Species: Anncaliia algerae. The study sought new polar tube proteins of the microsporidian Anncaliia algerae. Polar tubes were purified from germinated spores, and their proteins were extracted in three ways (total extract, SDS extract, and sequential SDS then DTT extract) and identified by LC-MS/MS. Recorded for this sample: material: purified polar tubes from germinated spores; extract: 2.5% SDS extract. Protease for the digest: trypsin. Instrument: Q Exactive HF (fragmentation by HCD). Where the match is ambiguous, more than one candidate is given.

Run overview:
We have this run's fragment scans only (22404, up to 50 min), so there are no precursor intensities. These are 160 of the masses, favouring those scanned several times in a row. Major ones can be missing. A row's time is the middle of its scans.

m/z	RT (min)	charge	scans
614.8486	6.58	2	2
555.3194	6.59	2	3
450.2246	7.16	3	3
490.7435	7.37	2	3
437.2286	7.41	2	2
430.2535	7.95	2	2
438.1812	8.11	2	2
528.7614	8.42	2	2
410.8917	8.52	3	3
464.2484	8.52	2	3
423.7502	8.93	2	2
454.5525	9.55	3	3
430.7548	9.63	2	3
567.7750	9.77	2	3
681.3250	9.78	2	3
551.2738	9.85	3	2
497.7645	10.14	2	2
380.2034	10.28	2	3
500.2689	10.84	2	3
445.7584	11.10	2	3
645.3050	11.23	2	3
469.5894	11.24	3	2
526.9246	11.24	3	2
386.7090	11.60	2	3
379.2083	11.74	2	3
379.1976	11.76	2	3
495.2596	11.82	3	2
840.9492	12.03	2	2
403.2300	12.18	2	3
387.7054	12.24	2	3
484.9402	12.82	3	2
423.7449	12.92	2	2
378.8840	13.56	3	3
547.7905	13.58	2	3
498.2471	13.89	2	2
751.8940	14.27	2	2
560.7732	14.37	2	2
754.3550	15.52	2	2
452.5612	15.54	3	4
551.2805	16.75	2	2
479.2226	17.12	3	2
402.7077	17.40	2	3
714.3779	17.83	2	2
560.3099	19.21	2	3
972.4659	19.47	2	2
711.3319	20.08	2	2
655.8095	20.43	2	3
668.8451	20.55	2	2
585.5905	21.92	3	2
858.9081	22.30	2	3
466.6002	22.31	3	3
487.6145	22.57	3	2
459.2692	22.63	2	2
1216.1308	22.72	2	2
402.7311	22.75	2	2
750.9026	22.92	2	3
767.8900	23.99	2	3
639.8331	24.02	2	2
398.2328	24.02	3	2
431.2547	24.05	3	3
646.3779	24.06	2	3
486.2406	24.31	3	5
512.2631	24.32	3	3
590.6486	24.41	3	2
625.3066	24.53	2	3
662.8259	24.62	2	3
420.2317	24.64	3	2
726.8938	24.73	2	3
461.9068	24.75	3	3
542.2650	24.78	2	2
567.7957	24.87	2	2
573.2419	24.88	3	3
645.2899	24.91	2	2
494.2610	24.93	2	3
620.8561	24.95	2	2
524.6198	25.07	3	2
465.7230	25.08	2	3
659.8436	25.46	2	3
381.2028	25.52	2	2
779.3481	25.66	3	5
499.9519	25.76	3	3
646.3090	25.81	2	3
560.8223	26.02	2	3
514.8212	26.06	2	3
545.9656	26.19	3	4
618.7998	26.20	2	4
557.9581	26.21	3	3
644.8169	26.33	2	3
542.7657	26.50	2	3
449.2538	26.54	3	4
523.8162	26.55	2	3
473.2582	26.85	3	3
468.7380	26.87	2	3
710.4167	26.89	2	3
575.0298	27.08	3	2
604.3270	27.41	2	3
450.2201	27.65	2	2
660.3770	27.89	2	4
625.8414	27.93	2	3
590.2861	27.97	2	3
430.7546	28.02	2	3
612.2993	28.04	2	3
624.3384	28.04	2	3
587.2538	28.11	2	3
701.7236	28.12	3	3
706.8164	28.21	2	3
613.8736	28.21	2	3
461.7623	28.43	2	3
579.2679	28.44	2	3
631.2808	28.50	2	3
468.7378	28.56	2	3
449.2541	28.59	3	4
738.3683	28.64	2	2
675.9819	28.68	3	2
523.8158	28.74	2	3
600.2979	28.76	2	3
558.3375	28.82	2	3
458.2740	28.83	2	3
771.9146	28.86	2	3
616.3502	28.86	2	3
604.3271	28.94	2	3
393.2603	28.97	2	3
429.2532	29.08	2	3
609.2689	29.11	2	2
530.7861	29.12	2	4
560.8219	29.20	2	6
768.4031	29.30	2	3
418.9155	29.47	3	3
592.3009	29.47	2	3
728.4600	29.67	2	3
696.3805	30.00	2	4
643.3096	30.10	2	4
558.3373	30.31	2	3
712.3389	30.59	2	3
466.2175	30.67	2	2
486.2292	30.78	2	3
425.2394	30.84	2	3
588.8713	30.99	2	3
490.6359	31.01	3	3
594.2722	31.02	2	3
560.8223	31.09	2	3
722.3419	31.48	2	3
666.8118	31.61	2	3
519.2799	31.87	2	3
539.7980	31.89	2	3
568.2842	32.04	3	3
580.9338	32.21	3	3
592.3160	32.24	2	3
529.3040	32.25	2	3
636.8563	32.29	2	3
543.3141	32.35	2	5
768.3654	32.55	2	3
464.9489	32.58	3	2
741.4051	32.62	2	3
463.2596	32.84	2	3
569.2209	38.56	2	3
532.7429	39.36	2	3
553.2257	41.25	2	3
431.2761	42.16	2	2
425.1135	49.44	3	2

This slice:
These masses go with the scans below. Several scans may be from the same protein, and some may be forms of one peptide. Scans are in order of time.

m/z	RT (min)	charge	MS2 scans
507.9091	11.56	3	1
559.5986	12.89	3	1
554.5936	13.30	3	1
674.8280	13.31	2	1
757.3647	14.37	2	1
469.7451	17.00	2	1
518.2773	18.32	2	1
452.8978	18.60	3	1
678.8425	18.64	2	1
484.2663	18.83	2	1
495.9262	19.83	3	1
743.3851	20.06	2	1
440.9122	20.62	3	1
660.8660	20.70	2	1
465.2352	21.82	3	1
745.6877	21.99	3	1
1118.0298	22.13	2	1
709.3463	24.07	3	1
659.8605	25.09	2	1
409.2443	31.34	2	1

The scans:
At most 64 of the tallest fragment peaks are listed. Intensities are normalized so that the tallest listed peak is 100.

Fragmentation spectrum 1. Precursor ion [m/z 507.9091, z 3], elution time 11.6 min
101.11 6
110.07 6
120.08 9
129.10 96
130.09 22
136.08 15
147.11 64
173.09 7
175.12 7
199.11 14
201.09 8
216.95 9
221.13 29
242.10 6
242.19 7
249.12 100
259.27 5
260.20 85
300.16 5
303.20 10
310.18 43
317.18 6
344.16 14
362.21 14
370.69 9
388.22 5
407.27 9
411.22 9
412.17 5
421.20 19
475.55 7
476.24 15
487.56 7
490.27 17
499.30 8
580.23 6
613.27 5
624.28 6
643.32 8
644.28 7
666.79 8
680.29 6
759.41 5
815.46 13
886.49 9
Explained peaks: -
Proposed peptide: no confident match

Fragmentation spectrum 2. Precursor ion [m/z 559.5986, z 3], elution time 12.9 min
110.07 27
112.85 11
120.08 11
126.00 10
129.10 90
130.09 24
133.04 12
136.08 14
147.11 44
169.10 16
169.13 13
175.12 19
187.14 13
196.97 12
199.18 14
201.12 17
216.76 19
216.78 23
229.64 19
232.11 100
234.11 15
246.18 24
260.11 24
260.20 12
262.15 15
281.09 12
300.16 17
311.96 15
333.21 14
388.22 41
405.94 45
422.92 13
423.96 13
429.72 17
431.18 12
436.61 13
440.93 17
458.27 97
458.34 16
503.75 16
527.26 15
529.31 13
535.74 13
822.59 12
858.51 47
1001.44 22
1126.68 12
Explained peaks: 175.12 = y1 | 229.64 = y4++ | 262.15 = y2 | 458.27 = y4 | 529.31 = y5 | 1001.44 = b9
Proposed peptide: KPTTLDDDDM[Oxidation]APVSR (85%)
Source protein: Tubulin alpha chain (H312_02570, A0A059EZ94)

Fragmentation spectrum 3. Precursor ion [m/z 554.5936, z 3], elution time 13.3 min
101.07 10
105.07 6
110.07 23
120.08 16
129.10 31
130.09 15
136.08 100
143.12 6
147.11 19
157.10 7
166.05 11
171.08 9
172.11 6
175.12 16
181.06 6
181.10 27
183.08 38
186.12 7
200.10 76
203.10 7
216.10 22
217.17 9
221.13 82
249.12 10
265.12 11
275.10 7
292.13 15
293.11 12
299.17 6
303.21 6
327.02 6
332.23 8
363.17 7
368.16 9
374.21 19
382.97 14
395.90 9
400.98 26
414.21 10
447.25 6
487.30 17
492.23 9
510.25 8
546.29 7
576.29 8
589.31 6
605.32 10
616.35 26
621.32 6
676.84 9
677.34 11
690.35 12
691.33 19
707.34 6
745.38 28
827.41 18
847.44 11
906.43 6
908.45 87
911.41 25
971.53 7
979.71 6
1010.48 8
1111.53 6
Explained peaks: 101.07 = Imm-Q | 120.08 = Imm-F | 129.10 = y1-H2O | 130.09 = y1-NH3 | 136.08 = Imm-Y | 147.11 = y1 | 221.13 = a2 | 249.12 = b2 | 332.23 = y3 | 363.17 = FSQ internal | 447.25 = y4 | 576.29 = y5 | 691.33 = y6 | 707.34 = y13++ | 911.41 = y8 | 1010.48 = y9 | 1111.53 = y10
Proposed peptide: TFSQSTVGYDEDGKK (99%)
Source protein: Glycerol-3-phosphate dehydrogenase [NAD(+)] (H312_01191, A0A059F2H4)

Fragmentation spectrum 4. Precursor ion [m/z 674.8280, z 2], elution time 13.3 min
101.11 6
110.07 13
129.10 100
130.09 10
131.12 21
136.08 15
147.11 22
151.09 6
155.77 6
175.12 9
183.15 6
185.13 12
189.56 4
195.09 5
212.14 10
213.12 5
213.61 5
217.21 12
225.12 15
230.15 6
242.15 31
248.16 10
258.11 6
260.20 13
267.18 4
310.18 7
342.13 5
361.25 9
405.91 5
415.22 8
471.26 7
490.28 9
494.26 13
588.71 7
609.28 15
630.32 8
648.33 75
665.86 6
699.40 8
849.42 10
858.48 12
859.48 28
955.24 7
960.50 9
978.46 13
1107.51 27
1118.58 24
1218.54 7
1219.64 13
Explained peaks: 101.11 = Imm-K | 129.10 = y1-H2O | 130.09 = y1-NH3 | 147.11 = y1 | 225.12 = b2-NH3 | 242.15 = b2 | 260.20 = y2 | 361.25 = y3 | 490.28 = y4 | 609.28 = y10-H2O++ | 849.42 = y7 | 978.46 = y8 | 1107.51 = y9 | 1218.54 = y10-NH3
Proposed peptide: IQEETEEETLK (99%)
Source protein: Thioredoxin domain-containing protein (H312_00108, A0A059F5H7)

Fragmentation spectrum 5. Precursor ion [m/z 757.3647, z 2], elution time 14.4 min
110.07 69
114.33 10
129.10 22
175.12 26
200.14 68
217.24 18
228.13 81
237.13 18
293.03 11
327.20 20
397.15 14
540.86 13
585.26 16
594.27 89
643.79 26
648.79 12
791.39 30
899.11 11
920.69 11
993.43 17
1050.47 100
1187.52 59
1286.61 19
Explained peaks: 110.07 = Imm-H | 175.12 = y1 | 200.14 = a2 | 228.13 = b2 | 237.13 = VH internal | 327.20 = b3 | 397.15 = HGSD internal | 585.26 = y11-H2O++ | 594.27 = y11++ | 643.79 = y12++ | 791.39 = y7 | 993.43 = y9 | 1050.47 = y10 | 1187.52 = y11 | 1286.61 = y12
Proposed peptide: NIVHGSDSLESAER (90%)
Source protein: Nucleoside diphosphate kinase (H312_03331, A0A059EW63)

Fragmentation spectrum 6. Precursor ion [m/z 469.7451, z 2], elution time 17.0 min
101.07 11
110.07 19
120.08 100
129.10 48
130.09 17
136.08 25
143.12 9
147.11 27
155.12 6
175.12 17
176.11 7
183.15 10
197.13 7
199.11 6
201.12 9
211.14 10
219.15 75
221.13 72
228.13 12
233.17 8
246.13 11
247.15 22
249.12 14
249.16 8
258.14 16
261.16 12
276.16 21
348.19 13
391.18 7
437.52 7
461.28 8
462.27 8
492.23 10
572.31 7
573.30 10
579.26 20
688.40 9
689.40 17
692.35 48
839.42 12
Explained peaks: 120.08 = Imm-F | 129.10 = y1-H2O | 130.09 = y1-NH3 | 147.11 = y1 | 201.12 = LS internal | 219.15 = a2 | 247.15 = b2 | 258.14 = y2-H2O | 276.16 = y2 | 391.18 = y3 | 492.23 = y4 | 579.26 = y5 | 692.35 = y6 | 839.42 = y7
Proposed peptide: VFLSTDEK (99%)
Source protein: Thioredoxin domain-containing protein (H312_00108, A0A059F5H7)

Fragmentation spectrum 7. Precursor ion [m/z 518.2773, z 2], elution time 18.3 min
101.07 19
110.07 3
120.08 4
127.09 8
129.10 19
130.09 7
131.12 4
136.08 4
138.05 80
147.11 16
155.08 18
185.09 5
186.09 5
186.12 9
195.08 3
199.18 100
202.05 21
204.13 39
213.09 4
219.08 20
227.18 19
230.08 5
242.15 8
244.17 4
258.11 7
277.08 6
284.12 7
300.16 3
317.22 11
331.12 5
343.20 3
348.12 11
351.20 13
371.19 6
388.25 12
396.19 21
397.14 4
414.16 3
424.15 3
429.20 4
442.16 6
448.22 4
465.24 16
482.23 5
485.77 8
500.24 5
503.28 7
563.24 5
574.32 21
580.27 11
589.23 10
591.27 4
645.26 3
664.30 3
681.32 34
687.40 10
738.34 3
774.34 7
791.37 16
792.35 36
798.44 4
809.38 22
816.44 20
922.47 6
Explained peaks: 101.07 = Imm-Q | 120.08 = Imm-F | 129.10 = y1-H2O | 130.09 = y1-NH3 | 147.11 = y1 | 186.12 = y2-H2O | 199.18 = a2 | 204.13 = y2 | 227.18 = b2 | 230.08 = DN internal | 242.15 = LQ internal | 331.12 = TDN internal | 343.20 = LQT internal | 351.20 = y3 | 396.19 = y7-H2O++ | 448.22 = y4-NH3 | 465.24 = y4 | 563.24 = y5-NH3 | 580.27 = y5 | 664.30 = y6-NH3 | 681.32 = y6 | 791.37 = y7-H2O | 792.35 = y7-NH3 | 809.38 = y7 | 922.47 = y8
Proposed peptide: LLQTDNFGK (99%)
Source protein: 40S ribosomal protein S1 (H312_01380, A0A059F1W5)

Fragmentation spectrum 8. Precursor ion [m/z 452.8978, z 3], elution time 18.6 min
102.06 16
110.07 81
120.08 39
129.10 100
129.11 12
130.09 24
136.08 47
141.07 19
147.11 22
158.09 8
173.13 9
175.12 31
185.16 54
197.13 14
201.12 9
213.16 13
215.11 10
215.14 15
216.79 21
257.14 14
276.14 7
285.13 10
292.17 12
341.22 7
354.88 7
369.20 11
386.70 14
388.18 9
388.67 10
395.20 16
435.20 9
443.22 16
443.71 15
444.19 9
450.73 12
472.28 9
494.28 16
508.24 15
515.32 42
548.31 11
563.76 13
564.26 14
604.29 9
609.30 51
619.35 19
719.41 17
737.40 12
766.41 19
Explained peaks: 102.06 = Imm-E | 129.11 = Imm-R | 136.08 = Imm-Y | 158.09 = y1-NH3 | 175.12 = y1 | 185.16 = a2 | 213.16 = b2 | 215.11 = y2-NH3 | 369.20 = y6++ | 395.20 = y3 | 450.73 = y7++ | 494.28 = y4 | 508.24 = y8++ | 563.76 = y9-H2O++ | 564.26 = y9-NH3++ | 609.30 = y5 | 737.40 = y6
Proposed peptide: LVEDYKDVYGR (99%)
Source protein: Proteasome alpha-type subunits domain-containing protein (H312_00335, A0A059F5C7)

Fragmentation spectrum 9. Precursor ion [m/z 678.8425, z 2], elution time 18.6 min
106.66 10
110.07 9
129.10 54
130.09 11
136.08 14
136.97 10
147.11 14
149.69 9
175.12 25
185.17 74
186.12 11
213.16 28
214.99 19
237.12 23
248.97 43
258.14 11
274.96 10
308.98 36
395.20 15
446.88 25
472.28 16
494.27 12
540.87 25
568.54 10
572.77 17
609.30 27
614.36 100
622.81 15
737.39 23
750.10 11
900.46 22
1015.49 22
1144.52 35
Same neutral mass as scan 8, in a different charge state and at about the same time. Shared peaks include that scan's b2, y1, y3, y4, y5 and y6.
Explained peaks: 136.08 = Imm-Y | 175.12 = y1 | 185.17 = a2 | 213.16 = b2 | 395.20 = y3 | 494.27 = y4 | 572.77 = y9++ | 609.30 = y5 | 737.39 = y6 | 900.46 = y7 | 1015.49 = y8 | 1144.52 = y9
Proposed peptide: LVEDYKDVYGR (99%)
Source protein: Proteasome alpha-type subunits domain-containing protein (H312_00335, A0A059F5C7)

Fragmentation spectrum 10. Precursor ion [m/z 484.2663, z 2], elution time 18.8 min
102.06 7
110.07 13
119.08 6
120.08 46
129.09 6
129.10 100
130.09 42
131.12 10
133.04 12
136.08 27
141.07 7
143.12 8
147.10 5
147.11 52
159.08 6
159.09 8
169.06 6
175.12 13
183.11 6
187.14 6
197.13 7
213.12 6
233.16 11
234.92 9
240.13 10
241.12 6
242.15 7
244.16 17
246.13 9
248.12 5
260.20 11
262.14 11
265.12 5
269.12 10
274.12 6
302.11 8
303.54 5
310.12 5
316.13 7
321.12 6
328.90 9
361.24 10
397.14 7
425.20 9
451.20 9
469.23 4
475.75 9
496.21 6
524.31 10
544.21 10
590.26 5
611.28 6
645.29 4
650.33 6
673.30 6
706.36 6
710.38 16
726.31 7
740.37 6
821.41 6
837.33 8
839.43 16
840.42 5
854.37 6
Explained peaks: 102.06 = Imm-E | 129.10 = y1-H2O | 130.09 = y1-NH3 | 136.08 = Imm-Y | 147.11 = y1 | 159.09 = Imm-W | 240.13 = b2-H2O | 241.12 = b2-NH3 | 260.20 = y2 | 361.24 = y3 | 451.20 = WYT internal | 475.75 = prec-NH3++ | 524.31 = y4 | 590.26 = b4-NH3 | 710.38 = y5 | 821.41 = b6 | 839.43 = y6
Proposed peptide: KEWYTLK (99%)
Source protein: 40S ribosomal protein S1 (H312_01380, A0A059F1W5)

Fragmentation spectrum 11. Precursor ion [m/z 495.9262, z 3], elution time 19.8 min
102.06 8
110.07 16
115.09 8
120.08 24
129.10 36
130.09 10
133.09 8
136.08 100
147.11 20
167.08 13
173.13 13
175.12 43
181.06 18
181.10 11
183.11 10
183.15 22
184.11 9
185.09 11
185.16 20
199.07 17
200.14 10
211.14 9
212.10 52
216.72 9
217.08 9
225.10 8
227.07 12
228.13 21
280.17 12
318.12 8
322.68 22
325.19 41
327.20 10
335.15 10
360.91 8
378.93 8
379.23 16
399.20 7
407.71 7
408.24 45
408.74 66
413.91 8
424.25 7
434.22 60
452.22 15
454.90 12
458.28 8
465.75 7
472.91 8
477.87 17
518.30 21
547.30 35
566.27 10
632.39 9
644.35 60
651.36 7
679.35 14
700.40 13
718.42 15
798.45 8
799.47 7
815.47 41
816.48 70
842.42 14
Explained peaks: 110.07 = Imm-H | 136.08 = Imm-Y | 175.12 = y1 | 200.14 = a2 | 228.13 = b2 | 318.12 = y2-NH3 | 322.68 = y5++ | 335.15 = y2 | 434.22 = y3 | 452.22 = b4 | 547.30 = y4 | 644.35 = y5 | 651.36 = a6 | 679.35 = b6 | 842.42 = b7
Proposed peptide: INSHLNYPIVC[Carbamidomethyl]R (99%)
Source protein: Glycerol-3-phosphate dehydrogenase [NAD(+)] (H312_01191, A0A059F2H4)

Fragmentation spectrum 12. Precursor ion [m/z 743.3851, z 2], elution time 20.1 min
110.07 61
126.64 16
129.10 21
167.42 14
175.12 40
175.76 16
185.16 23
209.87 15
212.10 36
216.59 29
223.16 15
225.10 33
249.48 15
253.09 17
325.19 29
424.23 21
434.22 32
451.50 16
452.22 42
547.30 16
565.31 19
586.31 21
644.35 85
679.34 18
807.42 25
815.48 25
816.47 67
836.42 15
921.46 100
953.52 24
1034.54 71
The same neutral mass as scan 11, in a different charge state and at about the same time. The peaks in common include that scan's b4, b6, y1, y3, y4 and y5.
Explained peaks: 110.07 = Imm-H | 175.12 = y1 | 225.10 = SH internal | 424.23 = a4 | 434.22 = y3 | 452.22 = b4 | 547.30 = y4 | 565.31 = b5 | 586.31 = y9++ | 644.35 = y5 | 679.34 = b6 | 807.42 = y6 | 921.46 = y7 | 1034.54 = y8
Proposed peptide: INSHLNYPIVC[Carbamidomethyl]R (99%)
Source protein: Glycerol-3-phosphate dehydrogenase [NAD(+)] (H312_01191, A0A059F2H4)

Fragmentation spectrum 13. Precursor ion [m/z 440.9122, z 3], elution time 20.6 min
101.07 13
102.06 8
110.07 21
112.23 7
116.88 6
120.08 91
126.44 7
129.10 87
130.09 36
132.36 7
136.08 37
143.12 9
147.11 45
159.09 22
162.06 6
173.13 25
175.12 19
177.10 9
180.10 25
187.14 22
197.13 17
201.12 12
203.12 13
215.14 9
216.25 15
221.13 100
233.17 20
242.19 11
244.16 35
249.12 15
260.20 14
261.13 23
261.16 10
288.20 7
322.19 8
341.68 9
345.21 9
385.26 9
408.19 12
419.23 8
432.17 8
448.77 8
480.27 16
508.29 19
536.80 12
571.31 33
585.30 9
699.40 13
Explained peaks: 102.06 = Imm-E | 120.08 = Imm-F | 129.10 = y1-H2O | 130.09 = y1-NH3 | 147.11 = y1 | 221.13 = a2 | 233.17 = FI-CO internal | 242.19 = LK internal | 244.16 = y2 | 249.12 = b2 | 261.13 = IM[Oxidation] internal | 261.16 = FI internal | 345.21 = y3 | 408.19 = FIM[Oxidation] internal | 480.27 = y8++ | 536.80 = y9++ | 571.31 = y5 | 699.40 = y6
Proposed peptide: TFIM[Oxidation]LKPETPK (99%)
Source protein: Nucleoside diphosphate kinase (H312_03331, A0A059EW63)

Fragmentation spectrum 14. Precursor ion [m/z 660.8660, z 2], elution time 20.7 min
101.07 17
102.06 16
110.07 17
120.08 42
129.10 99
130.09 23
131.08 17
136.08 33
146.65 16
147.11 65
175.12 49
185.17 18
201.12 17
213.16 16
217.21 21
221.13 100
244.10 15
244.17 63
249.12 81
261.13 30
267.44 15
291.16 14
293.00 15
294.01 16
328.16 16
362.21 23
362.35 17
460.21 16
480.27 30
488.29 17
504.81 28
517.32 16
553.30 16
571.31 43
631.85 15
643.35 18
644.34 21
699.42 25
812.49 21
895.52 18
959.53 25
The same neutral mass as scan 13, in a different charge state and at about the same time. Recurring here: that scan's b2, y1, y2, y5, y6 and y8++.
Explained peaks: 102.06 = Imm-E | 120.08 = Imm-F | 129.10 = y1-H2O | 130.09 = y1-NH3 | 147.11 = y1 | 221.13 = a2 | 244.17 = y2 | 249.12 = b2 | 261.13 = IM[Oxidation] internal | 362.21 = b3 | 480.27 = y8++ | 553.30 = y5-H2O | 571.31 = y5 | 699.42 = y6 | 812.49 = y7 | 895.52 = y8-CH4SO | 959.53 = y8
Proposed peptide: TFIM[Oxidation]LKPETPK (99%)
Source protein: Nucleoside diphosphate kinase (H312_03331, A0A059EW63)

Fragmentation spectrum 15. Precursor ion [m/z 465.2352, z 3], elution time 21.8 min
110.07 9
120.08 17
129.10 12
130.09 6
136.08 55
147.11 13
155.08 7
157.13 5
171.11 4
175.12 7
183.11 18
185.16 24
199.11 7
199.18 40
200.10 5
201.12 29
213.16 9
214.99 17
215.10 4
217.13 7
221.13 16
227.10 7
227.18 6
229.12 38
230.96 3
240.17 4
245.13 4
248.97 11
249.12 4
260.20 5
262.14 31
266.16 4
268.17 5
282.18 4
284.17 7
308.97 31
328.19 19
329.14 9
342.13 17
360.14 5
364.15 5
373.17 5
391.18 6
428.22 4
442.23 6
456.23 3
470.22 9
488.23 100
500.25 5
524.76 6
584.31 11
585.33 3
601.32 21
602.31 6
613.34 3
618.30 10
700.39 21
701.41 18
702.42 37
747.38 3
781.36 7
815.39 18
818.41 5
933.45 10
Explained peaks: 110.07 = Imm-H | 120.08 = Imm-F | 129.10 = y1-H2O | 130.09 = y1-NH3 | 136.08 = Imm-Y | 147.11 = y1 | 171.11 = a2 | 199.11 = b2 | 266.16 = y2-H2O | 284.17 = y2 | 391.18 = y6++ | 500.25 = b5 | 524.76 = y9++ | 613.34 = b6 | 618.30 = y5 | 781.36 = y6
Proposed peptide: TPFPGIYGYNHK (99%)
Source protein: Thioredoxin domain-containing protein (H312_00108, A0A059F5H7)

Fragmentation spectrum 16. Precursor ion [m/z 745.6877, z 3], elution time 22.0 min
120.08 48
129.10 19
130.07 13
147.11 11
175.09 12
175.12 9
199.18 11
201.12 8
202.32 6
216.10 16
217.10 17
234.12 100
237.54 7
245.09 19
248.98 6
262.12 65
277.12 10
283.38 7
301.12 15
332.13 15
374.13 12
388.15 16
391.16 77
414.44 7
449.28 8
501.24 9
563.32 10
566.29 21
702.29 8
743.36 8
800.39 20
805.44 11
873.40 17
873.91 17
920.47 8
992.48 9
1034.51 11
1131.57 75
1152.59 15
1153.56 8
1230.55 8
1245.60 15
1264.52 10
Explained peaks: 120.08 = Imm-F | 129.10 = y1-H2O | 147.11 = y1 | 216.10 = SQ internal | 234.12 = a2 | 245.09 = b2-NH3 | 262.12 = b2 | 277.12 = FE internal | 301.12 = QGD internal | 374.13 = b3-NH3 | 388.15 = SQGD internal | 391.16 = b3 | 449.28 = y4 | 563.32 = y5 | 566.29 = y10++ | 805.44 = y7 | 920.47 = y8 | 1034.51 = y9 | 1131.57 = y10 | 1245.60 = y11
Proposed peptide: NFEVSQGDLNPNDEINSSKK (99%)
Source protein: 40S ribosomal protein S1 (H312_01380, A0A059F1W5)

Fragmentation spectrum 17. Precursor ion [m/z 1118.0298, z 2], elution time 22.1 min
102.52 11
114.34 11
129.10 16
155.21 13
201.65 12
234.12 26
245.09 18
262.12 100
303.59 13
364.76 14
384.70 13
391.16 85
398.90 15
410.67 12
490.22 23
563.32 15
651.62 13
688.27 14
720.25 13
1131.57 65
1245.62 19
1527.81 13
Same neutral mass as scan 16, in a different charge state and at about the same time. Shared peaks include that scan's b2, b3, y5 and y10.
Explained peaks: 129.10 = y1-H2O | 234.12 = a2 | 245.09 = b2-NH3 | 262.12 = b2 | 391.16 = b3 | 563.32 = y5 | 1131.57 = y10
Proposed peptide: NFEVSQGDLNPNDEINSSKK (90%)
Source protein: 40S ribosomal protein S1 (H312_01380, A0A059F1W5)

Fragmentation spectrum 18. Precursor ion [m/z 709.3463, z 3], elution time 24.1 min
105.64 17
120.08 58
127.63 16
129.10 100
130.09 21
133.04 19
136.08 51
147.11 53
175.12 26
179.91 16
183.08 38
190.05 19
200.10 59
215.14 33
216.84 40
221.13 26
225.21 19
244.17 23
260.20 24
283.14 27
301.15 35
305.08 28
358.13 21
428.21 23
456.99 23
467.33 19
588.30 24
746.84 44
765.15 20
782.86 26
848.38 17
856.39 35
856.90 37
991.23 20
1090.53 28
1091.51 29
Explained peaks: 120.08 = Imm-F | 129.10 = y1-H2O | 130.09 = y1-NH3 | 133.04 = Imm-C(cam) | 147.11 = y1 | 183.08 = b2-NH3 | 200.10 = b2 | 260.20 = y2 | 283.14 = b3-H2O | 301.15 = b3 | 782.86 = y14++ | 848.38 = y7 | 856.39 = y15++ | 1090.53 = y9
Proposed peptide: AQTLFSSDGKLEQC[Carbamidomethyl]DNALK at M+1 (90%)
Source protein: Proteasome alpha-type subunits domain-containing protein (H312_00335, A0A059F5C7)

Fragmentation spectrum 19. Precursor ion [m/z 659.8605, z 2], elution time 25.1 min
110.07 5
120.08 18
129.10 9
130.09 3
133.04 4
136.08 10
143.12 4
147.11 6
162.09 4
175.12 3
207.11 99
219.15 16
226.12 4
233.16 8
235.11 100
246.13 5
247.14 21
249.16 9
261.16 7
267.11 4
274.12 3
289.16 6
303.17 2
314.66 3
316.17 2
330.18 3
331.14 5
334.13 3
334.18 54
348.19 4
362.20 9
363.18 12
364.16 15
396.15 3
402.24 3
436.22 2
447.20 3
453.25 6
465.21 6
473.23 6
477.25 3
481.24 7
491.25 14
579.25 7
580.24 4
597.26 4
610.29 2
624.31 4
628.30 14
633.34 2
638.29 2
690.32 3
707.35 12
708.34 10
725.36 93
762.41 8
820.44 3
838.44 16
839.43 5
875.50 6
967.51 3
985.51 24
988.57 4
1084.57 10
Explained peaks: 133.04 = Imm-C(cam) | 143.12 = a2 | 175.12 = y1 | 331.14 = b3 | 762.41 = y7 | 875.50 = y8 | 988.57 = y9
Proposed peptide: AVC[Carbamidomethyl]LLSNTTAIR (90%)
Source protein: Tubulin alpha chain (H312_02570, A0A059EZ94)

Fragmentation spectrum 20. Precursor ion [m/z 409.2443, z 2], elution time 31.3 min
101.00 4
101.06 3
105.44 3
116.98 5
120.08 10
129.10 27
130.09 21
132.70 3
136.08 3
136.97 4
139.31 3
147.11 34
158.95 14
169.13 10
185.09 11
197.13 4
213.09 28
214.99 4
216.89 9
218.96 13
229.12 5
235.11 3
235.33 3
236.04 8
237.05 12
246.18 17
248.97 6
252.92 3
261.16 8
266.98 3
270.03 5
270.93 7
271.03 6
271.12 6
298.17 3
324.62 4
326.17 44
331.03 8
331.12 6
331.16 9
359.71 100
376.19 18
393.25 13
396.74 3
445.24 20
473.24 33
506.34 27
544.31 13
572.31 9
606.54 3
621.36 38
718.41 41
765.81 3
Explained peaks: 120.08 = Imm-F | 129.10 = y1-H2O | 130.09 = y1-NH3 | 147.11 = y1 | 169.13 = a2 | 185.09 = PD-CO internal | 197.13 = b2 | 213.09 = PD internal | 229.12 = DL internal | 246.18 = y2 | 261.16 = LF internal | 326.17 = PDL internal | 359.71 = y6++ | 376.19 = DLF internal | 393.25 = y3 | 473.24 = PDLF internal | 506.34 = y4 | 544.31 = a5 | 572.31 = b5 | 621.36 = y5 | 718.41 = y6
Proposed peptide: VPDLFVK (99%)
Source protein: 40S ribosomal protein S1 (H312_01380, A0A059F1W5)

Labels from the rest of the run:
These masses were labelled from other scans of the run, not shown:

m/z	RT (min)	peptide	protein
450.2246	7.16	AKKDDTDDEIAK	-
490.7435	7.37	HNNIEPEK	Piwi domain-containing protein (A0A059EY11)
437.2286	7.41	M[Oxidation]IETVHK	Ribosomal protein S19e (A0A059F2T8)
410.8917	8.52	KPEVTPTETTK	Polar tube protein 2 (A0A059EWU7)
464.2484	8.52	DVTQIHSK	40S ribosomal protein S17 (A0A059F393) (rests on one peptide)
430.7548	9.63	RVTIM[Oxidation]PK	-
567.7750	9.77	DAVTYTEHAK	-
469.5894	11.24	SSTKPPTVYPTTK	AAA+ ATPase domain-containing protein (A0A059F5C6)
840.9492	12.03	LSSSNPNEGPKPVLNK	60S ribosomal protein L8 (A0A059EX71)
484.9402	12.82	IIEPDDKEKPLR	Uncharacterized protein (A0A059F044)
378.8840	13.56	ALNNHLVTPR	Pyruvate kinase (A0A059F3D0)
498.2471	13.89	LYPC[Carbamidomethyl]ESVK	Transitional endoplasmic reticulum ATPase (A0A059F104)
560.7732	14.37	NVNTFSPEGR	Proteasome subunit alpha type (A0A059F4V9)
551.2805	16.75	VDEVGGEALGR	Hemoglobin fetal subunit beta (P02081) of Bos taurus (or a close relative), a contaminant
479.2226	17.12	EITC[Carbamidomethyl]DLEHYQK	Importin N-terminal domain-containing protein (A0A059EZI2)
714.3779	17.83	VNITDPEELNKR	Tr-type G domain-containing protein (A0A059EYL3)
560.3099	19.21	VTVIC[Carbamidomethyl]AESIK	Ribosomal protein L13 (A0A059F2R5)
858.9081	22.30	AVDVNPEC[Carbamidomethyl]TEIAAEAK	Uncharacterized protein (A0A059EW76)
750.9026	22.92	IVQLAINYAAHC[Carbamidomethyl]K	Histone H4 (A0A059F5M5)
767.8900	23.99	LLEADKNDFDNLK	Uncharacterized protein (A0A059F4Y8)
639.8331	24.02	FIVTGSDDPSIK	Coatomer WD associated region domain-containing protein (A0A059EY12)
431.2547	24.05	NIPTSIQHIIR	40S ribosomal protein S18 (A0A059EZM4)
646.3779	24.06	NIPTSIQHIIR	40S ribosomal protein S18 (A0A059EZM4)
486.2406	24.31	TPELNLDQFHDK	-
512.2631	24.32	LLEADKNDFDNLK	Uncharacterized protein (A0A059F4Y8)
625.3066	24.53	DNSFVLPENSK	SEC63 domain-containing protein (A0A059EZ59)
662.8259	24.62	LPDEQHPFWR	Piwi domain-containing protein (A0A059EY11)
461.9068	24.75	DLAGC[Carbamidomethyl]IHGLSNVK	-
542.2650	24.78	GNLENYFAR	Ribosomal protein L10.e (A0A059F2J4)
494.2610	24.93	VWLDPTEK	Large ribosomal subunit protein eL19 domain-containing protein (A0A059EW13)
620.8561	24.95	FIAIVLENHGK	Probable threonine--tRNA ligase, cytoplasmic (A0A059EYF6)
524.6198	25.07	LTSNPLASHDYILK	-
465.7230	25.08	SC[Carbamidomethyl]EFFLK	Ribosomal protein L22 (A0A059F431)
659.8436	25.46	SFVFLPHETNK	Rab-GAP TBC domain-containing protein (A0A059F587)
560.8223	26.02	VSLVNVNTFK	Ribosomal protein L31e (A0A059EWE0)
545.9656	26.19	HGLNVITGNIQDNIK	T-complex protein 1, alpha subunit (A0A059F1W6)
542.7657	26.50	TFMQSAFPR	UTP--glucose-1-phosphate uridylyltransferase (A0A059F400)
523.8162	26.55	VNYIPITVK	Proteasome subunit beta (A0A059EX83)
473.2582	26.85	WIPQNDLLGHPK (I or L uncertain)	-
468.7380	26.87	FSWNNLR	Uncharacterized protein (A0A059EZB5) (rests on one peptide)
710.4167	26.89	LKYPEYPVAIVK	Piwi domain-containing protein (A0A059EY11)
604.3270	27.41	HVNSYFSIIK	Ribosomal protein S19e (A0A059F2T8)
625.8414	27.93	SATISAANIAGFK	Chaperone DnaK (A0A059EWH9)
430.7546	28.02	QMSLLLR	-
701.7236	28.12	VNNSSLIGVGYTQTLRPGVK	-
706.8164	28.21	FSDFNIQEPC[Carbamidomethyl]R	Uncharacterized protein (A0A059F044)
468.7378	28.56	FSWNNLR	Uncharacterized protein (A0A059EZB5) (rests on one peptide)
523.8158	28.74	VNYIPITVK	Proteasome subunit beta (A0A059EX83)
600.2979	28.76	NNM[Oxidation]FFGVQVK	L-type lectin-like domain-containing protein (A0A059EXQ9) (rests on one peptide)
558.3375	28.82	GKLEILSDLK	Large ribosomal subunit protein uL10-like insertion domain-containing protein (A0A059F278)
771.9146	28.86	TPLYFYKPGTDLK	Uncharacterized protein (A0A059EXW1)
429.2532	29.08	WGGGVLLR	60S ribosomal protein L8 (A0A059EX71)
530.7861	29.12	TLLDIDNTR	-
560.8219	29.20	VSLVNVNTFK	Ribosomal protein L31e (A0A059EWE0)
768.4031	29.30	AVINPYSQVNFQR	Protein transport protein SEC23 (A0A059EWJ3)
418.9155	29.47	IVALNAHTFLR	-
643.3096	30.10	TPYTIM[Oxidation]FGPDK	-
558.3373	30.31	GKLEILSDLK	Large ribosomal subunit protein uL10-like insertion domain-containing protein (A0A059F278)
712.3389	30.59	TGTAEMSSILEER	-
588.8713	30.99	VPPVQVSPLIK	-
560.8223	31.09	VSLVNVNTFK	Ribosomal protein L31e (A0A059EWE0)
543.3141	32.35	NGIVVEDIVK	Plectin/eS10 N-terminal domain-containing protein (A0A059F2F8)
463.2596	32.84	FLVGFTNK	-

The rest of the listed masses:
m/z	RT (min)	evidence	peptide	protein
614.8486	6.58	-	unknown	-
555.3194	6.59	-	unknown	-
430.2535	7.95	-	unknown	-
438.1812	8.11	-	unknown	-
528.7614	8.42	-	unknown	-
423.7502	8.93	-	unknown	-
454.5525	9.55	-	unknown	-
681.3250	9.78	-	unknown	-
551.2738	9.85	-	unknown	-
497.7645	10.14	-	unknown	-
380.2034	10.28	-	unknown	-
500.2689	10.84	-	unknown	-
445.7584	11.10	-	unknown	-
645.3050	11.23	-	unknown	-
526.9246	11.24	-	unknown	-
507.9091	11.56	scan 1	unknown	-
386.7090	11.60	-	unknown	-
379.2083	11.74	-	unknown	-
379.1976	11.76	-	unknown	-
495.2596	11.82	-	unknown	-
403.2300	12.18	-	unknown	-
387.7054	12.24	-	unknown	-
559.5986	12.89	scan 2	KPTTLDDDDM[Oxidation]APVSR	Tubulin alpha chain (A0A059EZ94)
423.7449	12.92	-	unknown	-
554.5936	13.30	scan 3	TFSQSTVGYDEDGKK	Glycerol-3-phosphate dehydrogenase [NAD(+)] (A0A059F2H4)
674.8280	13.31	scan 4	IQEETEEETLK	Thioredoxin domain-containing protein (A0A059F5H7)
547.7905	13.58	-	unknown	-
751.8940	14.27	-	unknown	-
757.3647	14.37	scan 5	NIVHGSDSLESAER	Nucleoside diphosphate kinase (A0A059EW63)
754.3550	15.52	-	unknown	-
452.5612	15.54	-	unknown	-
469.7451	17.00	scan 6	VFLSTDEK	Thioredoxin domain-containing protein (A0A059F5H7)
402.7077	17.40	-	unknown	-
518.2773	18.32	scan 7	LLQTDNFGK	40S ribosomal protein S1 (A0A059F1W5)
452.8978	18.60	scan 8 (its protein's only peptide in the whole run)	LVEDYKDVYGR	Proteasome alpha-type subunits domain-containing protein (A0A059F5C7) (rests on one peptide)
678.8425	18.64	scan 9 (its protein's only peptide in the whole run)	LVEDYKDVYGR	Proteasome alpha-type subunits domain-containing protein (A0A059F5C7) (rests on one peptide)
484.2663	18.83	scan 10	KEWYTLK	40S ribosomal protein S1 (A0A059F1W5)
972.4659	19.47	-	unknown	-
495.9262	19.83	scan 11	INSHLNYPIVC[Carbamidomethyl]R	Glycerol-3-phosphate dehydrogenase [NAD(+)] (A0A059F2H4)
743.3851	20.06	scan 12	INSHLNYPIVC[Carbamidomethyl]R	Glycerol-3-phosphate dehydrogenase [NAD(+)] (A0A059F2H4)
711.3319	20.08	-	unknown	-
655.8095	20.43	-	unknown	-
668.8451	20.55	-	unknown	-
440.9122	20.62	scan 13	TFIM[Oxidation]LKPETPK	Nucleoside diphosphate kinase (A0A059EW63)
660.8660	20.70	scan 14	TFIM[Oxidation]LKPETPK	Nucleoside diphosphate kinase (A0A059EW63)
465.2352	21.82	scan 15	TPFPGIYGYNHK	Thioredoxin domain-containing protein (A0A059F5H7)
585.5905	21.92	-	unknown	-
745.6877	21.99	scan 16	NFEVSQGDLNPNDEINSSKK	40S ribosomal protein S1 (A0A059F1W5)
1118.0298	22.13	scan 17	NFEVSQGDLNPNDEINSSKK	40S ribosomal protein S1 (A0A059F1W5)
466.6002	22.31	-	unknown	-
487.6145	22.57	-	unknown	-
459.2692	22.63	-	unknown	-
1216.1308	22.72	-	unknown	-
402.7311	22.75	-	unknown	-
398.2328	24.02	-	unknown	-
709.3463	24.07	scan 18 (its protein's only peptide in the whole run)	AQTLFSSDGKLEQC[Carbamidomethyl]DNALK at M+1	Proteasome alpha-type subunits domain-containing protein (A0A059F5C7) (rests on one peptide)
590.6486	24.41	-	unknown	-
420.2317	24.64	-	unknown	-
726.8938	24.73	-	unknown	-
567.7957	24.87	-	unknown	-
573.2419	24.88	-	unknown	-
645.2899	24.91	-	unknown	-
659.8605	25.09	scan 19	AVC[Carbamidomethyl]LLSNTTAIR	Tubulin alpha chain (A0A059EZ94)
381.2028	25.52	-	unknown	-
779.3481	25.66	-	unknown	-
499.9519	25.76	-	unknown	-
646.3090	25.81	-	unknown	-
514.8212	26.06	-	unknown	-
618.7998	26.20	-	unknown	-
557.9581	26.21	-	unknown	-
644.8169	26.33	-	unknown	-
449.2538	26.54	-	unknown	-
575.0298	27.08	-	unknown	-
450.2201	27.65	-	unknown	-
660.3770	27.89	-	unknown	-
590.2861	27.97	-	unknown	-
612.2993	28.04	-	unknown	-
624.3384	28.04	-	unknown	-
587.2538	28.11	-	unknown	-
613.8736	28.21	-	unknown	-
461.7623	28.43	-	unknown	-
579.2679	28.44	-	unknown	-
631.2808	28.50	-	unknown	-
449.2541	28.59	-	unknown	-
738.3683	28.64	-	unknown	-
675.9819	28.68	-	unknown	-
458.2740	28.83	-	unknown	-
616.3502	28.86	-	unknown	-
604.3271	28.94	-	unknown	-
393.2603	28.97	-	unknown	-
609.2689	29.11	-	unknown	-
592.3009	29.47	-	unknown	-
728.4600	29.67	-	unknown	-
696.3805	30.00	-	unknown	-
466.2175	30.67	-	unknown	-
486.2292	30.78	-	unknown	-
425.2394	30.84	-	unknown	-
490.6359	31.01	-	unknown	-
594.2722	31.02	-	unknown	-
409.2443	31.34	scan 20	VPDLFVK	40S ribosomal protein S1 (A0A059F1W5)
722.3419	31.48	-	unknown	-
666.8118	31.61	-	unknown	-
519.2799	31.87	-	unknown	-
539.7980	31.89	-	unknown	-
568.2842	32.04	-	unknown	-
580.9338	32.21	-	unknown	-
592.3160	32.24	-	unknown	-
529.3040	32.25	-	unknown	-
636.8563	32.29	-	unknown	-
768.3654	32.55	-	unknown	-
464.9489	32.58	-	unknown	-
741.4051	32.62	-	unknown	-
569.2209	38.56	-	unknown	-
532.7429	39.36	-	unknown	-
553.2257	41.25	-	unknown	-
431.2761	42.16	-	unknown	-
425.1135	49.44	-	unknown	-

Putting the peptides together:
- Scans 2 and 19: 2 peptides of Tubulin alpha chain (H312_02570, A0A059EZ94). These scans cover residues 366-392 of its 446 residues.
- Scans 3, 11 and 12: 2 peptides of Glycerol-3-phosphate dehydrogenase [NAD(+)] (H312_01191, A0A059F2H4). These scans cover residues 155-169 and 298-309 of its 331 residues.
- Scans 4, 6 and 15: 3 peptides of Thioredoxin domain-containing protein (H312_00108, A0A059F5H7). These scans cover residues 90-100, 127-134 and 141-152 of its 419 residues.
- Scans 5, 13 and 14: 2 peptides of Nucleoside diphosphate kinase (H312_03331, A0A059EW63). These scans cover residues 4-14 and 112-125 of its 148 residues.
- Scans 7, 10, 16, 17 and 20: 4 peptides of 40S ribosomal protein S1 (H312_01380, A0A059F1W5). These scans cover residues 16-29, 54-73 and 177-185 of its 218 residues.
- Scans 8, 9 and 18: 2 peptides of Proteasome alpha-type subunits domain-containing protein (H312_00335, A0A059F5C7). These scans cover residues 8-26 and 91-101 of its 245 residues.